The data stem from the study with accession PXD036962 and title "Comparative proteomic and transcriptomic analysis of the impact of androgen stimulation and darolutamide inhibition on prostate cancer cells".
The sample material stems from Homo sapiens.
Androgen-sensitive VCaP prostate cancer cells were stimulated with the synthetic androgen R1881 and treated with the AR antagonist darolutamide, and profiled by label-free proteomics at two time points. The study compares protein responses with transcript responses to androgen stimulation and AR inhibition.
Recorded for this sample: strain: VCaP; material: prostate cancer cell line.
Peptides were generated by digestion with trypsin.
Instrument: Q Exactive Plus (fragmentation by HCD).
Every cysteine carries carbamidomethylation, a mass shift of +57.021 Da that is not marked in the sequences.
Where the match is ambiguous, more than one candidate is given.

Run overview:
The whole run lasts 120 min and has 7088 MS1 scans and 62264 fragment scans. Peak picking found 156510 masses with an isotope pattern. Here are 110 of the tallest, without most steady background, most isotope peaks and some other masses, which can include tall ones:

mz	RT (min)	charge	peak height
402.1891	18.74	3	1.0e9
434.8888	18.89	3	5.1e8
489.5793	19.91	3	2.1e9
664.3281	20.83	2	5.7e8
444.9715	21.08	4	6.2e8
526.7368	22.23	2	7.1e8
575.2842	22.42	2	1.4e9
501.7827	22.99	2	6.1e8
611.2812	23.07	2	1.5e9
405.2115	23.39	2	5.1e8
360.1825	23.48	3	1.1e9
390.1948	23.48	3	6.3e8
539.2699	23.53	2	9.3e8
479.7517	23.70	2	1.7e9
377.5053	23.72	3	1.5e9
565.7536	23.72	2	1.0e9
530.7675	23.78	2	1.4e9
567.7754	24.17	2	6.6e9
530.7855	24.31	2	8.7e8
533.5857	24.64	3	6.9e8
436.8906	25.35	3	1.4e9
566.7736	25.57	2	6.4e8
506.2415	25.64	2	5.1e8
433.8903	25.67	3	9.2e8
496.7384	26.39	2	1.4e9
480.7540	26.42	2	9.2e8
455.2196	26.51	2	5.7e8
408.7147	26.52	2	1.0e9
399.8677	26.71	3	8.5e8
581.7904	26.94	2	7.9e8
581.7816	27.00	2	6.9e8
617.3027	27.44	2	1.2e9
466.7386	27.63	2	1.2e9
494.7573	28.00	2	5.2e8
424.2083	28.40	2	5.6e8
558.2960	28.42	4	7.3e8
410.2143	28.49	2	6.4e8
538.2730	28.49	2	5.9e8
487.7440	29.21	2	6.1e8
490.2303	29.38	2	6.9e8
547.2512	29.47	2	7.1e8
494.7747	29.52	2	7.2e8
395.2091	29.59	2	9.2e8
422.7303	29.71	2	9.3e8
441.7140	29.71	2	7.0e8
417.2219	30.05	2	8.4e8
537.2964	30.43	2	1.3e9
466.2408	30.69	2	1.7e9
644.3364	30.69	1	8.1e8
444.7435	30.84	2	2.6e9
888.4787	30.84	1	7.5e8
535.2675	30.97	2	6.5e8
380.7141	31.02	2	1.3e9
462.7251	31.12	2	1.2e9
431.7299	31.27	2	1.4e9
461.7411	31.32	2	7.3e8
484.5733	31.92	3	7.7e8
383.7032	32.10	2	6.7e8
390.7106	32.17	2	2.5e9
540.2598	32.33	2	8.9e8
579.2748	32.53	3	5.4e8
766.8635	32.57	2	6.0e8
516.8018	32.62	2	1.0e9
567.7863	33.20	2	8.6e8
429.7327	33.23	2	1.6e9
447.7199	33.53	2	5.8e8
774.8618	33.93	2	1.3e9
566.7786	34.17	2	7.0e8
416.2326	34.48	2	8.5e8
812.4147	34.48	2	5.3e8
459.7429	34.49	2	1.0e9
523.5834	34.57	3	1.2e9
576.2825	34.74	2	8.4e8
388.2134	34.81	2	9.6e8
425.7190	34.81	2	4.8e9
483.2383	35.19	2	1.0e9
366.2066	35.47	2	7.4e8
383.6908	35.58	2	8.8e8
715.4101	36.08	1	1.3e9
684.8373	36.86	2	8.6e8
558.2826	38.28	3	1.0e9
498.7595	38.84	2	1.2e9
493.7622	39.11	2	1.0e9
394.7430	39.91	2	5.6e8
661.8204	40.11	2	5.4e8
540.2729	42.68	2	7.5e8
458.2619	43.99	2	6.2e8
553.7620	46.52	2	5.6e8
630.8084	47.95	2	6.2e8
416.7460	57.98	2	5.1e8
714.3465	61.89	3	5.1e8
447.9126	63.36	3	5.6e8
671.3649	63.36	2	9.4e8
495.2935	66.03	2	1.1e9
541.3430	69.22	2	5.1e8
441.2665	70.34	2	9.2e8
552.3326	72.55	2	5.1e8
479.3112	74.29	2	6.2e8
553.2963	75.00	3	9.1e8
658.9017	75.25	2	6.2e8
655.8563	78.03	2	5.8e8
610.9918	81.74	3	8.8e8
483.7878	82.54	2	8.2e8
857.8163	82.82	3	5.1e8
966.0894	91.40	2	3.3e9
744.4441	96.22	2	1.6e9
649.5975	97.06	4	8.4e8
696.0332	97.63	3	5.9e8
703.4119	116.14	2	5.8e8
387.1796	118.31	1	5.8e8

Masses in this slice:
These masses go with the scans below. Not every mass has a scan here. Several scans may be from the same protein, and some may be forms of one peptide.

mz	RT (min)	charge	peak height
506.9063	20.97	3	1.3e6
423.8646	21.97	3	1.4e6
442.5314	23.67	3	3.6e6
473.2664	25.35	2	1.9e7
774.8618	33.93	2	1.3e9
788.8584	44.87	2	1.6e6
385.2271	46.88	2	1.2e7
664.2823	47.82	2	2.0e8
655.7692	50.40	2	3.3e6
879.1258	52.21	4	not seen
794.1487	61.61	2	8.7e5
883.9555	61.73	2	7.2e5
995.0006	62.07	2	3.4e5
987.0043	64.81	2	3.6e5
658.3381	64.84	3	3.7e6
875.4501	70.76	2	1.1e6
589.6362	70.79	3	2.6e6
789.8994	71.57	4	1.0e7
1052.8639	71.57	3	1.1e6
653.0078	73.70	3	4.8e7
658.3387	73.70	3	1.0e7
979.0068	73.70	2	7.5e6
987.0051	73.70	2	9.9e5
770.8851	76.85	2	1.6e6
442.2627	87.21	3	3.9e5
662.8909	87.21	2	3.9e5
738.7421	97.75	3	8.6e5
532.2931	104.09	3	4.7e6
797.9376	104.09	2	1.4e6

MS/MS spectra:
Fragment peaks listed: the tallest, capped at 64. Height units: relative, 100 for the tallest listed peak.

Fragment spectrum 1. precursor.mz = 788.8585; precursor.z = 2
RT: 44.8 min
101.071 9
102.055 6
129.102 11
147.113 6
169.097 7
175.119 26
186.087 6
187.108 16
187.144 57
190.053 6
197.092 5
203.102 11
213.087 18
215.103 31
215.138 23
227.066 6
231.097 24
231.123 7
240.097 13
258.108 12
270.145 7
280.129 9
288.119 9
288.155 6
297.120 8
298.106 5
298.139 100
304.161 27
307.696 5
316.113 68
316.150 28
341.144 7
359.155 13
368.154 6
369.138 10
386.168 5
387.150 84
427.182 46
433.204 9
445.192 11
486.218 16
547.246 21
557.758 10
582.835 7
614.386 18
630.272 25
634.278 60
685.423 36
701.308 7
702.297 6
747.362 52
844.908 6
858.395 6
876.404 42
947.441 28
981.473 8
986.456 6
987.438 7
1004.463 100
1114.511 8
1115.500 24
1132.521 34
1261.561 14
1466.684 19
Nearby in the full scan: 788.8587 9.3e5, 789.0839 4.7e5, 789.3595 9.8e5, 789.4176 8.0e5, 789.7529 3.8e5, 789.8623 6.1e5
Annotation: immonium Q 101.071 | immonium E 102.055 | y1 175.119 | internal-QG 186.087 | a2 187.108 | b2-H2O 197.092 | internal-TE-CO 203.102 | internal-TE-H2O 213.087 | b2 215.103 | internal-TE 231.097 | internal-EQ-H2O 240.097 | internal-EQ 258.108 | a3 288.155 | b3-H2O 298.139 | y2 304.161 | b3 316.150 | internal-TEQ-H2O 341.144 | internal-TEQ 359.155 | internal-EQGA 386.168 | b4-H2O 427.182 | y3 433.204 | b4 445.192 | y4 547.246 | y10-H2O²⁺ 557.758 | b6 630.272 | y5 634.278 | b7 701.308 | y6 747.362 | y7-H2O 858.395 | y7 876.404 | y8 947.441 | y9-H2O 986.456 | y9-NH3 987.438 | y9 1004.463 | y10-H2O 1114.511 | y10-NH3 1115.500 | y10 1132.521 | y11 1261.561
Peptide candidates:
- (+27.99)-SVTEQGAELSNEER [90%]
Source protein: 14-3-3 protein zeta/delta (YWHAZ, P63104)

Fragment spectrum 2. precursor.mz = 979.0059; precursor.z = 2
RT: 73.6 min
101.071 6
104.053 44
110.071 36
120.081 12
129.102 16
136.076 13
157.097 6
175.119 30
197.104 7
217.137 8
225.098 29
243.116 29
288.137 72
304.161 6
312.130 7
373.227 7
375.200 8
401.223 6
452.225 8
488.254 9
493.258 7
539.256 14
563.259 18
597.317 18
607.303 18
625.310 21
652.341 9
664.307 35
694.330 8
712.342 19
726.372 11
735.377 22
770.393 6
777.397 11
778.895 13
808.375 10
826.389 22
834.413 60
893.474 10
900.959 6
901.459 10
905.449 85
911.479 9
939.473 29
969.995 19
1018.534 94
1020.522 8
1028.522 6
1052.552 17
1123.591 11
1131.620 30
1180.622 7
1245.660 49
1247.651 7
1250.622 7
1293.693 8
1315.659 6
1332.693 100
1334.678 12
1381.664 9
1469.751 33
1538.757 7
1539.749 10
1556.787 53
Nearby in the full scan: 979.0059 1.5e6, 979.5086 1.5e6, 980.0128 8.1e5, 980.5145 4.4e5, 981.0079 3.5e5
Annotation: immonium M 104.053 | immonium H 110.071 | a2 129.102 | b2 157.097 | y1 175.119 | internal-SH-CO 197.104 | internal-SH 225.098 | b3 288.137 | y2 304.161 | internal-SHS 312.130 | a4 373.227 | y3 375.200 | b4 401.223 | internal-HSNI 452.225 | b5 488.254 | y5 563.259 | a6 597.317 | b6-H2O 607.303 | b6 625.310 | y6 664.307 | b7-H2O 694.330 | b7 712.342 | y14-H2O²⁺ 726.372 | y14²⁺ 735.377 | y7 777.397 | y15²⁺ 778.895 | b8-H2O 808.375 | b8 826.389 | y8 834.413 | y17²⁺ 900.959 | y17²⁺ M+1 901.459 | y9 905.449 | a9 911.479 | b9 939.473 | parent-H2O²⁺ 969.995 | y10 1018.534 | b10 1052.552 | b11 1123.591 | y11 1131.620 | b12 1180.622 | y12 1245.660 | b13 1293.693 | y13-NH3 1315.659 | y13 1332.693 | y14 1469.751 | y15-H2O 1538.757 | y15-NH3 1539.749 | y15 1556.787
Peptide candidates:
- GVMISHSNIIAGITGMAER [99%]
Source protein: Fatty acid CoA ligase Acsl3 (ACSL3, O95573)

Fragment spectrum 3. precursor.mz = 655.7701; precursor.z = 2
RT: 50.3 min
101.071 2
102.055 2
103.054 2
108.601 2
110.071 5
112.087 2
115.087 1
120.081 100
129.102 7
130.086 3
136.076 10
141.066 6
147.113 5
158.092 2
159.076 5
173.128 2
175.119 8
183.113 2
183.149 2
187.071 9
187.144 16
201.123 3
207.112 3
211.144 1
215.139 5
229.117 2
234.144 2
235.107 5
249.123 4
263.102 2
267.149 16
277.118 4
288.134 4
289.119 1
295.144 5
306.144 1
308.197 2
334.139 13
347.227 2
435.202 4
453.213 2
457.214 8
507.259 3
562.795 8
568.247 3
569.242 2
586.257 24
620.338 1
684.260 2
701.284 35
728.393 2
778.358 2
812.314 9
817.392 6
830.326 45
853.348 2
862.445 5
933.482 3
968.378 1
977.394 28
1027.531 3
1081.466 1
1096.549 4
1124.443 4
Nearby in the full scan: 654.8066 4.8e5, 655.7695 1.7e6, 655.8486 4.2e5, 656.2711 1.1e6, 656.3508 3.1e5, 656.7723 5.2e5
Annotation: immonium Q 101.071 | immonium E 102.055 | immonium R-NH3 112.087 | immonium F 120.081 | y1-NH3 158.092 | a2 159.076 | y1 175.119 | b2 187.071 | internal-DF-CO 235.107 | internal-FE-CO 249.123 | internal-DF 263.102 | internal-FF-CO 267.149 | internal-FE 277.118 | internal-FF 295.144 | a3 306.144 | b3 334.139 | y4 457.214 | y5-H2O 568.247 | y5 586.257 | y6-NH3 684.260 | y6 701.284 | y7-H2O 812.314 | y7 830.326 | y8 977.394
Peptide candidates:
- ADFFEDEN(-17.03)GQR [55%]
- ADFFEDENGQ(-17.03)R [15%]
Same sequence; the site is what is uncertain.
Source protein: Fatty acid CoA ligase Acsl3 (ACSL3, O95573), if the peptide is right

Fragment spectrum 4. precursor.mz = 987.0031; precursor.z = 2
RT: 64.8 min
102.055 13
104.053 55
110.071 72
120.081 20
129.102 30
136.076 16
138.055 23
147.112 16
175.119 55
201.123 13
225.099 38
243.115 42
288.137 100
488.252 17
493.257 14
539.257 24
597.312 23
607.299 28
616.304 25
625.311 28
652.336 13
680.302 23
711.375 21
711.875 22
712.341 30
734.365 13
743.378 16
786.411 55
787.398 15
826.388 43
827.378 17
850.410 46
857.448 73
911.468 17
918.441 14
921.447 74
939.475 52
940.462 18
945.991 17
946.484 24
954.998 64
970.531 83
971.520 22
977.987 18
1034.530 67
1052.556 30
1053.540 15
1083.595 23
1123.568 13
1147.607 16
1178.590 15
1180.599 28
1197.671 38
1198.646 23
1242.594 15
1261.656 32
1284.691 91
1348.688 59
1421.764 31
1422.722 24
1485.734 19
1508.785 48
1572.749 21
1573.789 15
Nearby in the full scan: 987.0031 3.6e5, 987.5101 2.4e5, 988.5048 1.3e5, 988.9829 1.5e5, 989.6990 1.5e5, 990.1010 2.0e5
Against scan 2, the neutral mass is about 15.99 Da heavier. Shared peaks include that scan's b3, b5, b6, b7, b8, b9, b10 and y1. Shifted by that mass: that scan's y6 to 680.302, y8 to 850.410, y9 to 921.447, y10 to 1034.530, y11 to 1147.607.
Annotation: immonium E 102.055 | immonium M 104.053 | immonium H 110.071 | a2 129.102 | y1 175.119 | internal-IS 201.123 | internal-SH 225.099 | b3 288.137 | b5 488.252 | b6-H2O 607.299 | y6-CH4SO 616.304 | b6 625.311 | y6 680.302 | y14-CH4SO²⁺ 711.375 | y14-CH4SO²⁺ M+1 711.875 | b7 712.341 | y14-H2O²⁺ 734.365 | y14²⁺ 743.378 | y8-CH4SO 786.411 | b8 826.388 | y8 850.410 | y9-CH4SO 857.448 | y9 921.447 | b9 939.475 | parent-CH4SO²⁺ 954.998 | y10-CH4SO 970.531 | parent-H2O²⁺ 977.987 | y10 1034.530 | b10 1052.556 | y11 1147.607 | y12 1261.656 | y13-CH4SO 1284.691 | y13 1348.688 | y14 1485.734 | y15-CH4SO 1508.785
Peptide candidates:
- GVMISHSNIIAGITGM(+15.99)AER [99%]
Source protein: Fatty acid CoA ligase Acsl3 (ACSL3, O95573)

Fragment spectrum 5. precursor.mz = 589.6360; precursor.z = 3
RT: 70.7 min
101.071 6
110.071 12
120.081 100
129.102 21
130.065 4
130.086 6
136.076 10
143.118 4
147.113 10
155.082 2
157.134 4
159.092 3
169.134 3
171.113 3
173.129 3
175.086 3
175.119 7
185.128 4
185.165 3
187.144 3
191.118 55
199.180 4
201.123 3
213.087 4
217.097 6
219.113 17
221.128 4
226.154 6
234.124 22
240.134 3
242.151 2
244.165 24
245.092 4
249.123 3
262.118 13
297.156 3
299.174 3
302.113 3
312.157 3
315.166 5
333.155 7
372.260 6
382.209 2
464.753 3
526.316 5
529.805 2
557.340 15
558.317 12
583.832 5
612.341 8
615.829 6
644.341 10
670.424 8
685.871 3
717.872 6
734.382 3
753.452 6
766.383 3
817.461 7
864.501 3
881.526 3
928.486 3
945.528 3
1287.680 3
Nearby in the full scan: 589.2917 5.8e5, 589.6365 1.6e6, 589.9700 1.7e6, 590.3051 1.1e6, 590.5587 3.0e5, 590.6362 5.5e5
Annotation: immonium Q 101.071 | immonium F 120.081 | y1-H2O 129.102 | y1-NH3 130.086 | internal-GL-CO 143.118 | y1 147.113 | internal-GL 171.113 | a2 191.118 | b2 219.113 | y2-H2O 226.154 | internal-FN-CO 234.124 | y4-NH3²⁺ 242.151 | y2 244.165 | internal-FN 262.118 | b3 333.155 | y3 372.260 | y8-NH3²⁺ 464.753 | y10-CH4SO²⁺ 526.316 | y9²⁺ 529.805 | y5 557.340 | y10²⁺ 558.317 | y11-CH4SO²⁺ 583.832 | y12-CH4SO²⁺ 612.341 | y11²⁺ 615.829 | y12²⁺ 644.341 | y6 670.424 | y13-CH4SO²⁺ 685.871 | y13²⁺ 717.872 | y14-NH3²⁺ 766.383 | y7 817.461 | y8-NH3 928.486 | y12 1287.680
Peptide candidates:
- AFNFGN(+0.98)GLQM(+15.99)LGQKPK [99%]
Source protein: Fatty acid CoA ligase Acsl3 (ACSL3, O95573)

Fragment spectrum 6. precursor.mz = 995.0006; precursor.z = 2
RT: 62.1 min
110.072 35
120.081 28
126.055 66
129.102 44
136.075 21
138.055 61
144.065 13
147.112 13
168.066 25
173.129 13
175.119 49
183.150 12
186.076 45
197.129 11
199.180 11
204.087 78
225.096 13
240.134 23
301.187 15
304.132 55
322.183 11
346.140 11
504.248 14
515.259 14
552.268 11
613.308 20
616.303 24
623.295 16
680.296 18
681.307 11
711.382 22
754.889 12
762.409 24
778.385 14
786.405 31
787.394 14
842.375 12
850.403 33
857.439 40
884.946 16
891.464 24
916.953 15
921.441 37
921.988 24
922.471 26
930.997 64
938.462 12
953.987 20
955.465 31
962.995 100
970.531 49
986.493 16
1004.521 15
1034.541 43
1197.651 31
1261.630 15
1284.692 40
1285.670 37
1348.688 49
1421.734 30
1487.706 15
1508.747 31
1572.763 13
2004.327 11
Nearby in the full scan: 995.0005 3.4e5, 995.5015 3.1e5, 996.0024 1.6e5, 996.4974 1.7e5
Compared with scan 4, the neutral mass is about 15.99 Da heavier. Shared peaks include scan 4's y1, y6, y8, y9, y10 and y13. Shifted by that mass: that scan's b3 to 304.132, b5 to 504.248, b8 to 842.375, b9 to 955.465.
Annotation: immonium H 110.072 | a2 129.102 | y1 175.119 | b3-CH4SO 240.134 | b3 304.132 | b5 504.248 | y5-CH4SO 515.259 | y6-CH4SO 616.303 | b6-H2O 623.295 | y6 680.296 | y15-NH3²⁺ 778.385 | y8-CH4SO 786.405 | b8 842.375 | y8 850.403 | b9-CH4SO 891.464 | y17²⁺ 916.953 | y9 921.441 | b9 955.465 | parent-CH4SO²⁺ 962.995 | y10-CH4SO 970.531 | parent-NH3²⁺ 986.493 | y10 1034.541 | y12-CH4SO 1197.651 | y13-CH4SO 1284.692 | y13 1348.688 | y15 1572.763
Peptide candidates:
- GVM(+15.99)ISHSNIIAGITGM(+15.99)AER [99%]
Source protein: Fatty acid CoA ligase Acsl3 (ACSL3, O95573)

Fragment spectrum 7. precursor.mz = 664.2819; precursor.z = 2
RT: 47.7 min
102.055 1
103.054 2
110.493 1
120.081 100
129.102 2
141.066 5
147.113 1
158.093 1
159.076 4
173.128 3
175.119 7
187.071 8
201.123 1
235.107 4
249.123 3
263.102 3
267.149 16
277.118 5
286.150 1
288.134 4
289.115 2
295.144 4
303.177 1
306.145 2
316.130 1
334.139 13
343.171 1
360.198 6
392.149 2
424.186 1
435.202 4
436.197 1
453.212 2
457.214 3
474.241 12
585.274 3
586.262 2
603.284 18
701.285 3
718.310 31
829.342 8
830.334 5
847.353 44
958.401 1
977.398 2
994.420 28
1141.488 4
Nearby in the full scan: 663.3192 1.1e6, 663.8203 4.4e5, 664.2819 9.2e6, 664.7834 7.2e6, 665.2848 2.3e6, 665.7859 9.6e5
Annotation: immonium E 102.055 | immonium F 120.081 | y1-NH3 158.093 | a2 159.076 | y1 175.119 | b2 187.071 | internal-DF-CO 235.107 | internal-FE-CO 249.123 | internal-DF 263.102 | internal-FF-CO 267.149 | internal-FE 277.118 | y2-NH3 286.150 | internal-FF 295.144 | y2 303.177 | a3 306.145 | b3-H2O 316.130 | b3 334.139 | y3-NH3 343.171 | y3 360.198 | internal-FFE 424.186 | y4-NH3 457.214 | y4 474.241 | y5-H2O 585.274 | y5-NH3 586.262 | y5 603.284 | y6-NH3 701.285 | y6 718.310 | y7-H2O 829.342 | y7-NH3 830.334 | y7 847.353 | y8-NH3 977.398 | y8 994.420 | y9 1141.488
Peptide candidates:
- ADFFEDENGQR [99%]
Source protein: Fatty acid CoA ligase Acsl3 (ACSL3, O95573)

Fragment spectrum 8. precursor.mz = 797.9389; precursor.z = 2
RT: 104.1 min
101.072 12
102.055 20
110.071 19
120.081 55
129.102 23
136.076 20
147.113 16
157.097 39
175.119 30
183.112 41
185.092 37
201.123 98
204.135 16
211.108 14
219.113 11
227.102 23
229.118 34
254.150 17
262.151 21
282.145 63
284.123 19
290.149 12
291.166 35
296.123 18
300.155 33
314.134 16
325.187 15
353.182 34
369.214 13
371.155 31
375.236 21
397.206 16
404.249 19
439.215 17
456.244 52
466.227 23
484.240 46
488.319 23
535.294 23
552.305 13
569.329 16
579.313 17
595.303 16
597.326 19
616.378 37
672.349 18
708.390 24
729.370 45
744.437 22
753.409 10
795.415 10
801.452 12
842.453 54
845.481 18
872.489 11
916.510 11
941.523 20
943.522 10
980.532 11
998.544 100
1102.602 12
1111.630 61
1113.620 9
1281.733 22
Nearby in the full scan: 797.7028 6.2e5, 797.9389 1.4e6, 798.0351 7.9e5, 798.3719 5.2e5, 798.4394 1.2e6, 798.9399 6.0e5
Annotation: immonium E 102.055 | immonium H 110.071 | y1-H2O 129.102 | y1 147.113 | a2 157.097 | internal-LS-H2O 183.112 | b2 185.092 | internal-LS 201.123 | y2 204.135 | internal-PE 227.102 | internal-EGL-H2O 282.145 | internal-PEG 284.123 | y3 291.166 | b3-H2O 296.123 | internal-EGL 300.155 | b3 314.134 | b4 371.155 | internal-PEGL 397.206 | y4 404.249 | a5 456.244 | b5-H2O 466.227 | b5 484.240 | y5 535.294 | a6 569.329 | b6-H2O 579.313 | b6 597.326 | y6 672.349 | y7 729.370 | b8 753.409 | y8 842.453 | y9 941.523 | y10-H2O 980.532 | y10 998.544 | y11 1111.630 | y13 1281.733
Peptide candidates:
- SPEGLLGVLGHMLSGK [99%]
Source protein: Mediator of RNA polymerase II transcription subunit 24 (MED24, O75448)

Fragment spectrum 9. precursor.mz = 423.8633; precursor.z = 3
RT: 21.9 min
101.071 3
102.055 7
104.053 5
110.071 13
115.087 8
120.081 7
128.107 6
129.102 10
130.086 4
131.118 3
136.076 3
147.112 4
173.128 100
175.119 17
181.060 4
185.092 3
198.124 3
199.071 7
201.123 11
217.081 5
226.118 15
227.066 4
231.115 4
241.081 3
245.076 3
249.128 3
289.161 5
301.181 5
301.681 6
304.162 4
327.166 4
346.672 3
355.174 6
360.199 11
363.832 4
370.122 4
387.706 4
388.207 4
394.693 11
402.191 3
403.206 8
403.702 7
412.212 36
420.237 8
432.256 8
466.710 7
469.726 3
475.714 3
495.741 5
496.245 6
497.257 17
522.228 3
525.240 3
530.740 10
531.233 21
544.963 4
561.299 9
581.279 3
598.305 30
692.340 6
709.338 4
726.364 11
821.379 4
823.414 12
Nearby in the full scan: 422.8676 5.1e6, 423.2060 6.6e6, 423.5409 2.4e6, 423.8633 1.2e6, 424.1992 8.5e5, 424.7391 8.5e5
Annotation: immonium E 102.055 | immonium M 104.053 | y1 175.119 | y2 304.162 | y6-NH3²⁺ 355.174 | y7-NH3²⁺ 403.702 | y7²⁺ 412.212 | y9-H2O²⁺ 496.245 | y6-NH3 709.338 | y6 726.364
Peptide candidates:
- MEGEPPPVEER [55%]
Source protein: U11/U12 small nuclear ribonucleoprotein 48 kDa protein (SNRNP48, Q6IEG0), if the peptide is right

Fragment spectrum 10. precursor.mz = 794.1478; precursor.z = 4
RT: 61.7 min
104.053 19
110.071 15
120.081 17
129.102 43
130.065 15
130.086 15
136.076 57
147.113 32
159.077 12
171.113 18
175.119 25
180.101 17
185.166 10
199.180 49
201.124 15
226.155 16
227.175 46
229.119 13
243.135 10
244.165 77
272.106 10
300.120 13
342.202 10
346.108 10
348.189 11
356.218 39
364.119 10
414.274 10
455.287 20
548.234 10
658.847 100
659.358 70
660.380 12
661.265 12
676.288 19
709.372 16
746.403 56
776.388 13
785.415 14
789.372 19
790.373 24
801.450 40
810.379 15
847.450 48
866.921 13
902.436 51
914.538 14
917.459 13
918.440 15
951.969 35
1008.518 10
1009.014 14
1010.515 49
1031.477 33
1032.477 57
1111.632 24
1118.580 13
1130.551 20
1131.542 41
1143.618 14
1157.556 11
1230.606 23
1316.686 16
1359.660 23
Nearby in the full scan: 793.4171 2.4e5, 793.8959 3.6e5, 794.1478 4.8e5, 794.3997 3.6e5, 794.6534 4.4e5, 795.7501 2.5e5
Annotation: immonium M 104.053 | immonium H 110.071 | y1-H2O 129.102 | y1-NH3 130.086 | immonium Y 136.076 | y1 147.113 | b2 159.077 | y2-H2O 226.155 | y2 244.165 | b3-H2O 272.106 | internal-PSD 300.120 | y4 414.274 | internal-PHSKPL 660.380 | b6 661.265 | y8 746.403 | b15²⁺ 810.379 | y9 847.450 | b16²⁺ 866.921 | b17²⁺ 902.436 | b18²⁺ 951.969 | b19²⁺ 1008.518 | b19²⁺ M+1 1009.014 | y10 1010.515 | y11 1157.556
Peptide candidates:
- ASMENQPHSKPLPSDIAVIM(+15.99)YTSGSTGLPK as its M+1 isotope [90%]
Source protein: Fatty acid CoA ligase Acsl3 (ACSL3, O95573)

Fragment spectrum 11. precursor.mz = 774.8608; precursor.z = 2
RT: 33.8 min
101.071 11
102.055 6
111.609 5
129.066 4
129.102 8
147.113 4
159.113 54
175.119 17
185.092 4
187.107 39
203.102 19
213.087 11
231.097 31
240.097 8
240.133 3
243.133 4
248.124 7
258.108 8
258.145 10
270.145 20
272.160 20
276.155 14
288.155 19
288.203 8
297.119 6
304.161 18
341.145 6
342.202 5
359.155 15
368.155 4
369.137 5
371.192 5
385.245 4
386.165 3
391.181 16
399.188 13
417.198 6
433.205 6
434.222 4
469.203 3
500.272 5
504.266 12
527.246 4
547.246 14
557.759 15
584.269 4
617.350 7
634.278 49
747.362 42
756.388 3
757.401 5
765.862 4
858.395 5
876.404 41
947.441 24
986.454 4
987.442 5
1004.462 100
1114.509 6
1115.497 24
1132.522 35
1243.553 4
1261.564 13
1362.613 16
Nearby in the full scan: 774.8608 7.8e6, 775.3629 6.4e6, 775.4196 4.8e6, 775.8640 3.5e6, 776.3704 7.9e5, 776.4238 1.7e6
Relative to scan 1, this peptide measures about 28.00 Da lighter. Recurring here: scan 1's y4, y5, y6, y7, y8, y9, y10 and y11. Shifted by that mass: that scan's b2 to 187.107, b3 to 288.155, b4 to 417.198.
Annotation: immonium Q 101.071 | immonium E 102.055 | internal-GA 129.066 | a2 159.113 | y1 175.119 | b2 187.107 | internal-TE-CO 203.102 | internal-TE-H2O 213.087 | internal-TE 231.097 | internal-EQ-H2O 240.097 | internal-EL 243.133 | internal-EQ 258.108 | b3-H2O 270.145 | b3 288.155 | y2 304.161 | internal-TEQ-H2O 341.145 | internal-TEQ 359.155 | internal-GAEL 371.192 | internal-EQGA 386.165 | b4-H2O 399.188 | b4 417.198 | y3 433.205 | b5-H2O 527.246 | y4 547.246 | y10-H2O²⁺ 557.759 | b6-H2O 584.269 | y5 634.278 | y6 747.362 | parent-H2O²⁺ 765.862 | y7-H2O 858.395 | y7 876.404 | y8 947.441 | y9-H2O 986.454 | y9-NH3 987.442 | y9 1004.462 | y10-H2O 1114.509 | y10-NH3 1115.497 | y10 1132.522 | y11-H2O 1243.553 | y11 1261.564 | y12 1362.613
Peptide candidates:
- SVTEQGAELSNEER [99%]
Source protein: 14-3-3 protein zeta/delta (YWHAZ, P63104)

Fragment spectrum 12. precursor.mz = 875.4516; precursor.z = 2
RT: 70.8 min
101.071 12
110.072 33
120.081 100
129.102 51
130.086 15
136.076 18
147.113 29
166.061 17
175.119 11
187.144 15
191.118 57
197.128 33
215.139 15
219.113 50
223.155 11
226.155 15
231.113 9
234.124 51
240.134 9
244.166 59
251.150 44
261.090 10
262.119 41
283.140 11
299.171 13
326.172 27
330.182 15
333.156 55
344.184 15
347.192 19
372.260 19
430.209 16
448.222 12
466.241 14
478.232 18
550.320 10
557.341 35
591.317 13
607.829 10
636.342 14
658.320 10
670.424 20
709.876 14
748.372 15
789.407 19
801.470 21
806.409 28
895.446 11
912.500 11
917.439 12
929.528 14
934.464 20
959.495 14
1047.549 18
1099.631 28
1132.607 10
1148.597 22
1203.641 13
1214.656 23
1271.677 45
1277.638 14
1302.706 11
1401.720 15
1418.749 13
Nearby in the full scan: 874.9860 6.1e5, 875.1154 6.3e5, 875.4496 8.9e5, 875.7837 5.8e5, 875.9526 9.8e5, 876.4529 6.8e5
Relative to scan 5, this peptide measures about 17.00 Da lighter. Recurring here: that scan's b2, b3, y1, y2, y3, y5 and y6.
Annotation: immonium Q 101.071 | immonium F 120.081 | y1-H2O 129.102 | y1-NH3 130.086 | y1 147.113 | a2 191.118 | b2 219.113 | y2-H2O 226.155 | y2 244.166 | internal-GLQ 299.171 | b3 333.156 | y3 372.260 | internal-GLQM 430.209 | y10²⁺ 550.320 | y5 557.341 | y6 670.424 | y7 801.470 | y8-NH3 912.500 | y8 929.528 | y10 1099.631
Peptide candidates:
- AFNFGNGLQMLGQKPK [90%]
Source protein: Fatty acid CoA ligase Acsl3 (ACSL3, O95573)

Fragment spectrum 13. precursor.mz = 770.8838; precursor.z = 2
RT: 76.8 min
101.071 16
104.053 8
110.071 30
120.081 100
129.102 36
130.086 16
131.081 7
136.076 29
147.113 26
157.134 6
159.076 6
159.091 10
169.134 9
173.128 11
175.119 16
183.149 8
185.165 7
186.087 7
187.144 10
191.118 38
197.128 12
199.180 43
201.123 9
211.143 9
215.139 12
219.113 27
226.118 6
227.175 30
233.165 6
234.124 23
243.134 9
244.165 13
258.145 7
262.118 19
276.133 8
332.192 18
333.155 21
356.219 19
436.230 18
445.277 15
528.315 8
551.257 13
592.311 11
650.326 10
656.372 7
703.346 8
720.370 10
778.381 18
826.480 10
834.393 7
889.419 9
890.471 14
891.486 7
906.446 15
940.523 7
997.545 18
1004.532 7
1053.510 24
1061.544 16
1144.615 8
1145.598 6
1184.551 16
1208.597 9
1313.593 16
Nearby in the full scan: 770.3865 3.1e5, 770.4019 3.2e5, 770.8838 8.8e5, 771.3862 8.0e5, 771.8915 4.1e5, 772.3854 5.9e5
Relative to scan 12, the neutral mass is about 209.14 Da lighter. The peaks in common include scan 12's b2, b3 and y1.
Annotation: immonium Q 101.071 | immonium M 104.053 | immonium F 120.081 | y1-H2O 129.102 | y1-NH3 130.086 | y1 147.113 | a2 191.118 | b2 219.113 | y2-NH3 258.145 | y3 332.192 | b3 333.155 | y4 445.277 | y5-CH4SO 528.315 | y5 592.311 | y6-CH4SO 656.372 | y6-NH3 703.346 | y6 720.370 | y8-CH4SO 826.480 | y8 890.471 | y9-CH4SO 940.523 | y10-CH4SO 997.545 | y10 1061.544 | y11-CH4SO 1144.615 | y11 1208.597
Peptide candidates:
- AFNFGNGLQM(+15.99)LGQK [99%]
Source protein: Fatty acid CoA ligase Acsl3 (ACSL3, O95573)

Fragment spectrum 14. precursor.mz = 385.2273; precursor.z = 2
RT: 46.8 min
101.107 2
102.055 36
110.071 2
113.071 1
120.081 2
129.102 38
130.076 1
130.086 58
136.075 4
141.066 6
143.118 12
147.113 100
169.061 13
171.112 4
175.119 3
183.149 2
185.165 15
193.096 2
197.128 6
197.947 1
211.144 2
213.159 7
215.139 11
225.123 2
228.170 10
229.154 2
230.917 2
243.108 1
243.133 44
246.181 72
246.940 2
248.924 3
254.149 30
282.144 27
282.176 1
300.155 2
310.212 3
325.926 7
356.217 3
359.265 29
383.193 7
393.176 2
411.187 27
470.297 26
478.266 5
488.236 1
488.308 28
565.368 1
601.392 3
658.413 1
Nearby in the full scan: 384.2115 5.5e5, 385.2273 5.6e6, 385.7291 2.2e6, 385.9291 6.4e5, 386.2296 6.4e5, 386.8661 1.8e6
Annotation: immonium K 101.107 | immonium E 102.055 | y1-H2O 129.102 | y1-NH3 130.086 | internal-IG-CO 143.118 | y1 147.113 | internal-IG 171.112 | internal-LV-CO 185.165 | a2 197.128 | internal-LV 213.159 | internal-EL-CO 215.139 | b2 225.123 | y2-H2O 228.170 | y2-NH3 229.154 | internal-EL 243.133 | y2 246.181 | a3 254.149 | b3 282.144 | internal-IGE 300.155 | y3 359.265 | a4 383.193 | b4-H2O 393.176 | b4 411.187 | y4-H2O 470.297 | y4 488.308 | y6 658.413
Peptide candidates:
- (-17.03)-QIGELVK [65%]
- (-17.03)-QIEGLVK [10%]
The order of two neighbouring residues is in doubt.

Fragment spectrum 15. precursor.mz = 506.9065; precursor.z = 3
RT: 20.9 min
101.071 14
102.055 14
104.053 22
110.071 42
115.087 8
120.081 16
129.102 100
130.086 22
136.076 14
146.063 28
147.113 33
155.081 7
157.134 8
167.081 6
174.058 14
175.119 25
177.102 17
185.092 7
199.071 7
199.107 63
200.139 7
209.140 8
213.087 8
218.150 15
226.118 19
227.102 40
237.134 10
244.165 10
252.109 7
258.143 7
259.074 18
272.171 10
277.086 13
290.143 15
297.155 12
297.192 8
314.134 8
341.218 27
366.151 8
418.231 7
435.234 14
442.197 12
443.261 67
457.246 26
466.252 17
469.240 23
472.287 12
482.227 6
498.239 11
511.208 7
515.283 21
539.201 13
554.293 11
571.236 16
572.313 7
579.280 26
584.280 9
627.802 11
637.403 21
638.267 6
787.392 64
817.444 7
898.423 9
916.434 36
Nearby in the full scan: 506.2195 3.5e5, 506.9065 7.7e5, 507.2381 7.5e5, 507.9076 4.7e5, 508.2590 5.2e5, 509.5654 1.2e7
Annotation: immonium M 104.053 | immonium H 110.071 | y1-H2O 129.102 | y1-NH3 130.086 | a1 146.063 | y1 147.113 | b1 174.058 | y5-CH4SO²⁺ 258.143 | y5²⁺ 290.143 | y4-CH4SO 418.231 | y4 482.227 | a4 511.208 | y5-CH4SO 515.283 | b4 539.201 | y5 579.280 | b5 638.267 | y8-CH4SO 817.444
Peptide candidates:
- (+42.01)-MNNHVSSKPSTM(+15.99)K [99%]
Source protein: Fatty acid CoA ligase Acsl3 (ACSL3, O95573)

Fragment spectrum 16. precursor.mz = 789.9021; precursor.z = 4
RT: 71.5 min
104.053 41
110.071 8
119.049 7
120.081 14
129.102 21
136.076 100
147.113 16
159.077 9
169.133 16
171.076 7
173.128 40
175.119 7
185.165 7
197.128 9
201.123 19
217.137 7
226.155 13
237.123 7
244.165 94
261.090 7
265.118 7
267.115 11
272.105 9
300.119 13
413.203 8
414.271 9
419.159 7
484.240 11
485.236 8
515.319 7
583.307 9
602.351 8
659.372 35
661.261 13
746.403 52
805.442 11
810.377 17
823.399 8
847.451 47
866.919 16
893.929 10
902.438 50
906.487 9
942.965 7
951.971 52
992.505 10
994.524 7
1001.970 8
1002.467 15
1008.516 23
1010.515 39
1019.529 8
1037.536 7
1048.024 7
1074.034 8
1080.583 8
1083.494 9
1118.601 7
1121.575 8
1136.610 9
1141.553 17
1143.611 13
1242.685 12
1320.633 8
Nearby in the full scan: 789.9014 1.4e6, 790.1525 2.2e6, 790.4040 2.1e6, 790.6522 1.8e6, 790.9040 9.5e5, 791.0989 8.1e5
Annotation: immonium M 104.053 | immonium H 110.071 | y1-H2O 129.102 | immonium Y 136.076 | y1 147.113 | b2 159.077 | y2-H2O 226.155 | internal-YT-CO 237.123 | y2 244.165 | internal-ME 261.090 | internal-YT 265.118 | b3-H2O 272.105 | internal-PSD 300.119 | internal-LPSD 413.203 | y4 414.271 | b4 419.159 | internal-PSDIA 484.240 | y5 515.319 | internal-PSDIAV 583.307 | y6 602.351 | y7 659.372 | b6 661.261 | y8 746.403 | b15²⁺ 810.377 | y9 847.451 | b16²⁺ 866.919 | b17-NH3²⁺ 893.929 | b17²⁺ 902.438 | b18-H2O²⁺ 942.965 | b18²⁺ 951.971 | y10-H2O 992.505 | b19²⁺ 1008.516 | y10 1010.515 | b20²⁺ 1074.034 | y11 1141.553 | b12 1320.633
Peptide candidates:
- ASMENQPHSKPLPSDIAVIMYTSGSTGLPK [99%]
Source protein: Fatty acid CoA ligase Acsl3 (ACSL3, O95573)

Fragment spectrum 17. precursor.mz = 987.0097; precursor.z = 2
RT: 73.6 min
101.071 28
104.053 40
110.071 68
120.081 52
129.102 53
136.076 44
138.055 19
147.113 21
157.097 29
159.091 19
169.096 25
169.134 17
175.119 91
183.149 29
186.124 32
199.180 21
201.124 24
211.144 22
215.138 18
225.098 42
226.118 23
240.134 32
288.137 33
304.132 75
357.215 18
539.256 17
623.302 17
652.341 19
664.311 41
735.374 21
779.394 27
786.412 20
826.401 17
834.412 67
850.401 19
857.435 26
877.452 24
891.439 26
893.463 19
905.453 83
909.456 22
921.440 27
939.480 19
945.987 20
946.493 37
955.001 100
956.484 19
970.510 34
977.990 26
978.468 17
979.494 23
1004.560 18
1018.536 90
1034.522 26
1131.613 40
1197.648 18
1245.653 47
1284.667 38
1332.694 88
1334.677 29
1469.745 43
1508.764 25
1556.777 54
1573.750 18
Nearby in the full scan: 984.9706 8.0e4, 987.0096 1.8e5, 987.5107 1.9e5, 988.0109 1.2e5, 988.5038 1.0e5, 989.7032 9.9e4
Against scan 6, this peptide measures about 15.98 Da lighter. Recurring here: scan 6's b3 and y1. Moved by the same mass: scan 6's y6 to 664.311, y8 to 834.412, y9 to 905.453, y13 to 1332.694, y15 to 1556.777.
Annotation: immonium M 104.053 | immonium H 110.071 | a2 129.102 | b2 157.097 | y1 175.119 | internal-IS 201.124 | internal-IT 215.138 | internal-SH 225.098 | b3-CH4SO 240.134 | b3 304.132 | b6-H2O 623.302 | y6 664.311 | y14²⁺ 735.374 | y8 834.412 | b18-NH3²⁺ 891.439 | y9 905.453 | parent-CH4SO²⁺ 955.001 | parent-H2O²⁺ 977.990 | parent-NH3²⁺ 978.468 | y10 1018.536 | y11 1131.613 | y12 1245.653 | y13 1332.694 | y14 1469.745 | y15 1556.777
Peptide candidates:
- GVM(+15.99)ISHSNIIAGITGMAER [90%]
Source protein: Fatty acid CoA ligase Acsl3 (ACSL3, O95573)

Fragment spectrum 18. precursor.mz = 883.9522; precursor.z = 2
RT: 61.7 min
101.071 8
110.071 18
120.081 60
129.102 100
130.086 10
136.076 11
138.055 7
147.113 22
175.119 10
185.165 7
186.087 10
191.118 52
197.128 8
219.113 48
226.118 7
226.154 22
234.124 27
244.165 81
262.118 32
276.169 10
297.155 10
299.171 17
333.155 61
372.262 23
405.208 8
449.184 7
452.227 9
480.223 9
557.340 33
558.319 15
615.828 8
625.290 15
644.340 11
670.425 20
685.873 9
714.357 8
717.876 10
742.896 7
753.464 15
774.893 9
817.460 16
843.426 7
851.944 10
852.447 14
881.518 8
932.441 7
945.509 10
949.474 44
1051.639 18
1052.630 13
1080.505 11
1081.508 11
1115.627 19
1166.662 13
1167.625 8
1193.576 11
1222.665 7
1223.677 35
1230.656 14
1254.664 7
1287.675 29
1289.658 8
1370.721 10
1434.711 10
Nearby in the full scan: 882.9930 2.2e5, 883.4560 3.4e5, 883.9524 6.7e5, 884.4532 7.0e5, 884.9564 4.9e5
The same neutral mass as scan 5, in a different charge state, but 9 min earlier. Recurring here: scan 5's y5, y6, y7, y10²⁺, y11²⁺, y12, y12²⁺ and y13²⁺.
Annotation: immonium Q 101.071 | immonium F 120.081 | y1-H2O 129.102 | y1-NH3 130.086 | y1 147.113 | internal-GQ 186.087 | a2 191.118 | b2 219.113 | y2-H2O 226.154 | internal-FN-CO 234.124 | y2 244.165 | internal-FN 262.118 | internal-GLQ 299.171 | b3 333.155 | y3 372.262 | a4 452.227 | b4 480.223 | y5 557.340 | y10²⁺ 558.319 | y11²⁺ 615.828 | y12²⁺ 644.340 | y6 670.425 | y13-CH4SO²⁺ 685.873 | y13²⁺ 717.876 | y14-CH4SO²⁺ 742.896 | y7-CH4SO 753.464 | y14²⁺ 774.893 | y7 817.460 | parent-CH4SO²⁺ 851.944 | parent-CH4SO²⁺ M+1 852.447 | y8-CH4SO 881.518 | y8 945.509 | y10 1115.627 | y12-CH4SO 1223.677 | y11 1230.656 | y12 1287.675
Peptide candidates:
- AFNFGN(+0.98)GLQM(+15.99)LGQKPK [99%]
Source protein: Fatty acid CoA ligase Acsl3 (ACSL3, O95573)

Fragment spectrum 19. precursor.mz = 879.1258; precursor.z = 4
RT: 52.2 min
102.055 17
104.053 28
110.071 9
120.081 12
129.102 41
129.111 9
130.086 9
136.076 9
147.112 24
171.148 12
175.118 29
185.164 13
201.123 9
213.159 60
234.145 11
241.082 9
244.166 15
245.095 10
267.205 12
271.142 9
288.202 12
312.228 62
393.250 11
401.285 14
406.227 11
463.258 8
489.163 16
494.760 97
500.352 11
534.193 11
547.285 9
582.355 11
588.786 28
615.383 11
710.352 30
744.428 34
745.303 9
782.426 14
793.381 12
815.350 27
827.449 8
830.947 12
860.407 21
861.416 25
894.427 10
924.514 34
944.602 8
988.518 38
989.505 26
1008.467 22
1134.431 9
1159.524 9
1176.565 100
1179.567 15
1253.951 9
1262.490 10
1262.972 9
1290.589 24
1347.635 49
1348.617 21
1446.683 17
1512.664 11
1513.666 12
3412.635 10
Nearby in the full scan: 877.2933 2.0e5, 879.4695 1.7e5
Annotation: a1 102.055 | immonium M 104.053 | y1 175.118 | b2-H2O 241.082 | y2 288.202 | y3 401.285 | internal-DPM(+15.99)E 489.163 | y8²⁺ 494.760 | y4 500.352 | y5 615.383 | y6 744.428 | b7 745.303 | y8-CH4SO 924.514 | y8 988.518 | b10 1134.431 | b23-H2O²⁺ 1253.951 | b23²⁺ 1262.972
Peptide candidates:
- EEADGN(+0.98)KMEEEEGAKGEDEEMADPM(+15.99)EDVIIR as its M+1 isotope [65%]
- EEADGNKMEEEEGAKGEDEEMADPM(+15.99)EDVIIR as its M+2 isotope [25%]
The extra dalton could be deamidation or an isotope peak.
Source protein: RRP12-like protein (RRP12, Q5JTH9)

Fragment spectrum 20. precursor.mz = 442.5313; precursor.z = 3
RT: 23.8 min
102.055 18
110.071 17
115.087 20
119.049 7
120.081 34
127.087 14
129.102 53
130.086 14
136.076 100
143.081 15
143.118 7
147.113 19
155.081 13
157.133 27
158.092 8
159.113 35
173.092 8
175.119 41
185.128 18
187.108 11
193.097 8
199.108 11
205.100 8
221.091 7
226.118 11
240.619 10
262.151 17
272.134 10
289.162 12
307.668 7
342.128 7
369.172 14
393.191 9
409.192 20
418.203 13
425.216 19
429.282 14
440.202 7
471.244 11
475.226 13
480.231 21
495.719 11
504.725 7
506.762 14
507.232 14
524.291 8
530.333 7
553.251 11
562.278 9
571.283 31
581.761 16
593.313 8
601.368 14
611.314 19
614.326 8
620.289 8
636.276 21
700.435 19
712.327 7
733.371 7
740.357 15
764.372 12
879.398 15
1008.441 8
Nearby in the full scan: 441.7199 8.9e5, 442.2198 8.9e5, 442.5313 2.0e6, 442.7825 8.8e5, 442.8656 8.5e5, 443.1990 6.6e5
Annotation: immonium E 102.055 | immonium Y 136.076 | y1-NH3 158.092 | y1 175.119 | a2 193.097 | b2 221.091 | y2 262.151 | internal-PED 342.128 | y9³⁺ 369.172 | y3 393.191 | y7²⁺ 440.202 | y8-H2O²⁺ 495.719 | y8²⁺ 504.725 | y4 507.232 | y9²⁺ 553.251 | y10²⁺ 581.761 | y5 636.276 | y6 764.372 | y7 879.398 | y8 1008.441
Peptide candidates:
- YGPEDKENMSR [99%]
Source protein: Bis(5'-adenosyl)-triphosphatase ENPP4 (ENPP4, Q9Y6X5)
Probably mixed in: RDHALLEEQSK [z=3] - y1 147.113 | b2 272.134 | b3 409.192 | b4 480.231 | b5 593.313 | y5 620.289 | y6 733.371

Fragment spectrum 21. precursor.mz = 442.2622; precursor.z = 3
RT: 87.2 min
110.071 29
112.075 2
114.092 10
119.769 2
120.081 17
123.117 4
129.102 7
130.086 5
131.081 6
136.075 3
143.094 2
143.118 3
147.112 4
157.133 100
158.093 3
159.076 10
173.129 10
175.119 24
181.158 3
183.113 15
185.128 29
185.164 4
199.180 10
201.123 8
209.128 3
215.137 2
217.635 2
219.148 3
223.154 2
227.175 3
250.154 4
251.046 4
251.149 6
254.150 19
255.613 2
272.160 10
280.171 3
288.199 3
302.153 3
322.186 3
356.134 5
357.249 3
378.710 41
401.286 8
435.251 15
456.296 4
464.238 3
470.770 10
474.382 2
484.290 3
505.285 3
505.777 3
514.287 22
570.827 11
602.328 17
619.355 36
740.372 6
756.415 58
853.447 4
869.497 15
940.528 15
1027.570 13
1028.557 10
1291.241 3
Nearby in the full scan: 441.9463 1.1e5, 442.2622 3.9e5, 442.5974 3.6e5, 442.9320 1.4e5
Annotation: immonium H 110.071 | internal-SA-CO 131.081 | a2 157.133 | y1-NH3 158.093 | internal-SA 159.076 | internal-LS-CO 173.129 | y1 175.119 | internal-LS-H2O 183.113 | b2 185.128 | internal-LL-CO 199.180 | internal-LS 201.123 | internal-LH-CO 223.154 | internal-LL 227.175 | internal-LH 251.149 | internal-LSA-H2O 254.150 | internal-LSA 272.160 | y2 288.199 | internal-ALH 322.186 | internal-HW(+31.99) 356.134 | y5²⁺ 378.710 | y3 401.286 | y6²⁺ 435.251 | y7²⁺ 470.770 | y8-H2O²⁺ 505.285 | y8-NH3²⁺ 505.777 | y8²⁺ 514.287 | y9²⁺ 570.827 | y4-NH3 602.328 | y4 619.355 | y5 756.415 | y6 869.497 | y7 940.528 | y8 1027.570
Peptide candidates:
- ALLSALHW(+31.99)LLR [90%]
Source protein: Mediator of RNA polymerase II transcription subunit 24 (MED24, O75448)

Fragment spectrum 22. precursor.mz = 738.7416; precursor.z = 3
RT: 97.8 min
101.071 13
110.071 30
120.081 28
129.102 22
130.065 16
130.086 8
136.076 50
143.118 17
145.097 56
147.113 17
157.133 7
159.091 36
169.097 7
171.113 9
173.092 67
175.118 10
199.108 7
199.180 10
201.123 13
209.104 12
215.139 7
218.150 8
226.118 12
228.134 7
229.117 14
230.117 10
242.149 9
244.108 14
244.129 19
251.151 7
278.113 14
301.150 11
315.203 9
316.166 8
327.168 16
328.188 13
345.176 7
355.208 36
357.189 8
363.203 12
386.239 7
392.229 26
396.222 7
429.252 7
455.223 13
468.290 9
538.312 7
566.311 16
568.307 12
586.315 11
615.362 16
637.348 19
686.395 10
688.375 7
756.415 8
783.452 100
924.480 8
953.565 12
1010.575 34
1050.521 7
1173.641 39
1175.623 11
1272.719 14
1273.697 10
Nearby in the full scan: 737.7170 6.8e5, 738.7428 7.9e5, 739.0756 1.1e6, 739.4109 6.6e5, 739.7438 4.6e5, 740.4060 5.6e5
Annotation: immonium H 110.071 | immonium F 120.081 | y1-H2O 129.102 | y1-NH3 130.086 | immonium Y 136.076 | internal-GI-CO 143.118 | a2 145.097 | y1 147.113 | immonium W 159.091 | internal-PA 169.097 | internal-GI 171.113 | b2 173.092 | y2-NH3 201.123 | internal-HA 209.104 | y2 218.150 | b3-H2O 226.118 | internal-GGI 228.134 | internal-AGI 242.149 | internal-GW 244.108 | b3 244.129 | internal-IH 251.151 | internal-YGG 278.113 | internal-ATAG 301.150 | internal-PAF 316.166 | b4-H2O 327.168 | b4 345.176 | y3 355.208 | internal-IGW 357.189 | y7²⁺ 392.229 | internal-IPAF 429.252 | b6-H2O 455.223 | y4 468.290 | internal-PAFIH 566.311 | b7-H2O 568.307 | b7 586.315 | y5 615.362 | internal-PAFIHA 637.348 | y6 686.395 | b9 756.415 | y7 783.452 | y9 953.565 | y10 1010.575 | y11 1173.641 | y12 1272.719
Peptide candidates:
- TAATAGIIGWVYGGIPAFIHAK [99%]
Source protein: Complex I assembly factor TIMMDC1, mitochondrial (TIMMDC1, Q9NPL8)

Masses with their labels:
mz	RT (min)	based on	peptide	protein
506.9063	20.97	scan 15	(+42.01)-MNNHVSSKPSTM(+15.99)K	ACSL3
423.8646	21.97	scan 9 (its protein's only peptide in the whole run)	MEGEPPPVEER (uncertain)	SNRNP48, if the peptide is right (rests on one peptide)
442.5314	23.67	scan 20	YGPEDKENMSR	ENPP4
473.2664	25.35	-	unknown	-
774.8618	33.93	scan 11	SVTEQGAELSNEER	YWHAZ
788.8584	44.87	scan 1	(+27.99)-SVTEQGAELSNEER	YWHAZ
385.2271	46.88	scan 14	(-17.03)-QIGELVK (uncertain)	-
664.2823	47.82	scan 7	ADFFEDENGQR	ACSL3
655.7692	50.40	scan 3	ADFFEDEN(-17.03)GQR (uncertain)	ACSL3, if the peptide is right
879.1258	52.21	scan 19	EEADGN(+0.98)KMEEEEGAKGEDEEMADPM(+15.99)EDVIIR as its M+1 isotope (uncertain)	RRP12
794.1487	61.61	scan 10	ASMENQPHSKPLPSDIAVIM(+15.99)YTSGSTGLPK as its M+1 isotope	ACSL3
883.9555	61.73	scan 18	AFNFGN(+0.98)GLQM(+15.99)LGQKPK	ACSL3
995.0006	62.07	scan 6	GVM(+15.99)ISHSNIIAGITGM(+15.99)AER	ACSL3
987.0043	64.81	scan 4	GVMISHSNIIAGITGM(+15.99)AER	ACSL3
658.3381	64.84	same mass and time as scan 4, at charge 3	GVMISHSNIIAGITGM(+15.99)AER	ACSL3
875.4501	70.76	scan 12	AFNFGNGLQMLGQKPK	ACSL3
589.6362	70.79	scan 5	AFNFGN(+0.98)GLQM(+15.99)LGQKPK	ACSL3
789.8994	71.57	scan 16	ASMENQPHSKPLPSDIAVIMYTSGSTGLPK	ACSL3
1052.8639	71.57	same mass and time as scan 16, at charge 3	ASMENQPHSKPLPSDIAVIMYTSGSTGLPK	ACSL3
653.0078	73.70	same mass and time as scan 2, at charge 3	GVMISHSNIIAGITGMAER	ACSL3
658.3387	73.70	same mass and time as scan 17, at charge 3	GVM(+15.99)ISHSNIIAGITGMAER	ACSL3
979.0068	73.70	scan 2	GVMISHSNIIAGITGMAER	ACSL3
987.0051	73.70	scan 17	GVM(+15.99)ISHSNIIAGITGMAER	ACSL3
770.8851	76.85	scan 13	AFNFGNGLQM(+15.99)LGQK	ACSL3
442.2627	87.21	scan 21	ALLSALHW(+31.99)LLR	MED24
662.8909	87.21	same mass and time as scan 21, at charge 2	ALLSALHW(+31.99)LLR	MED24
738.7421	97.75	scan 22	TAATAGIIGWVYGGIPAFIHAK	TIMMDC1
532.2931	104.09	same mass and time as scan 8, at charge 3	SPEGLLGVLGHMLSGK	MED24
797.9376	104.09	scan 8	SPEGLLGVLGHMLSGK	MED24

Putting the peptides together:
- Scans 2, 4, 5, 6, 7, 10, 12, 13, 15, 16, 17 and 18: 6 peptides of Fatty acid CoA ligase Acsl3 (ACSL3, O95573). These scans cover residues 1-13, 144-159, 266-314 and 548-558 of its 720 residues. Scan 3 may belong here too.
- Scans 8 and 21: 2 peptides of Mediator of RNA polymerase II transcription subunit 24 (MED24, O75448). These scans cover residues 123-133 and 431-446 of its 989 residues.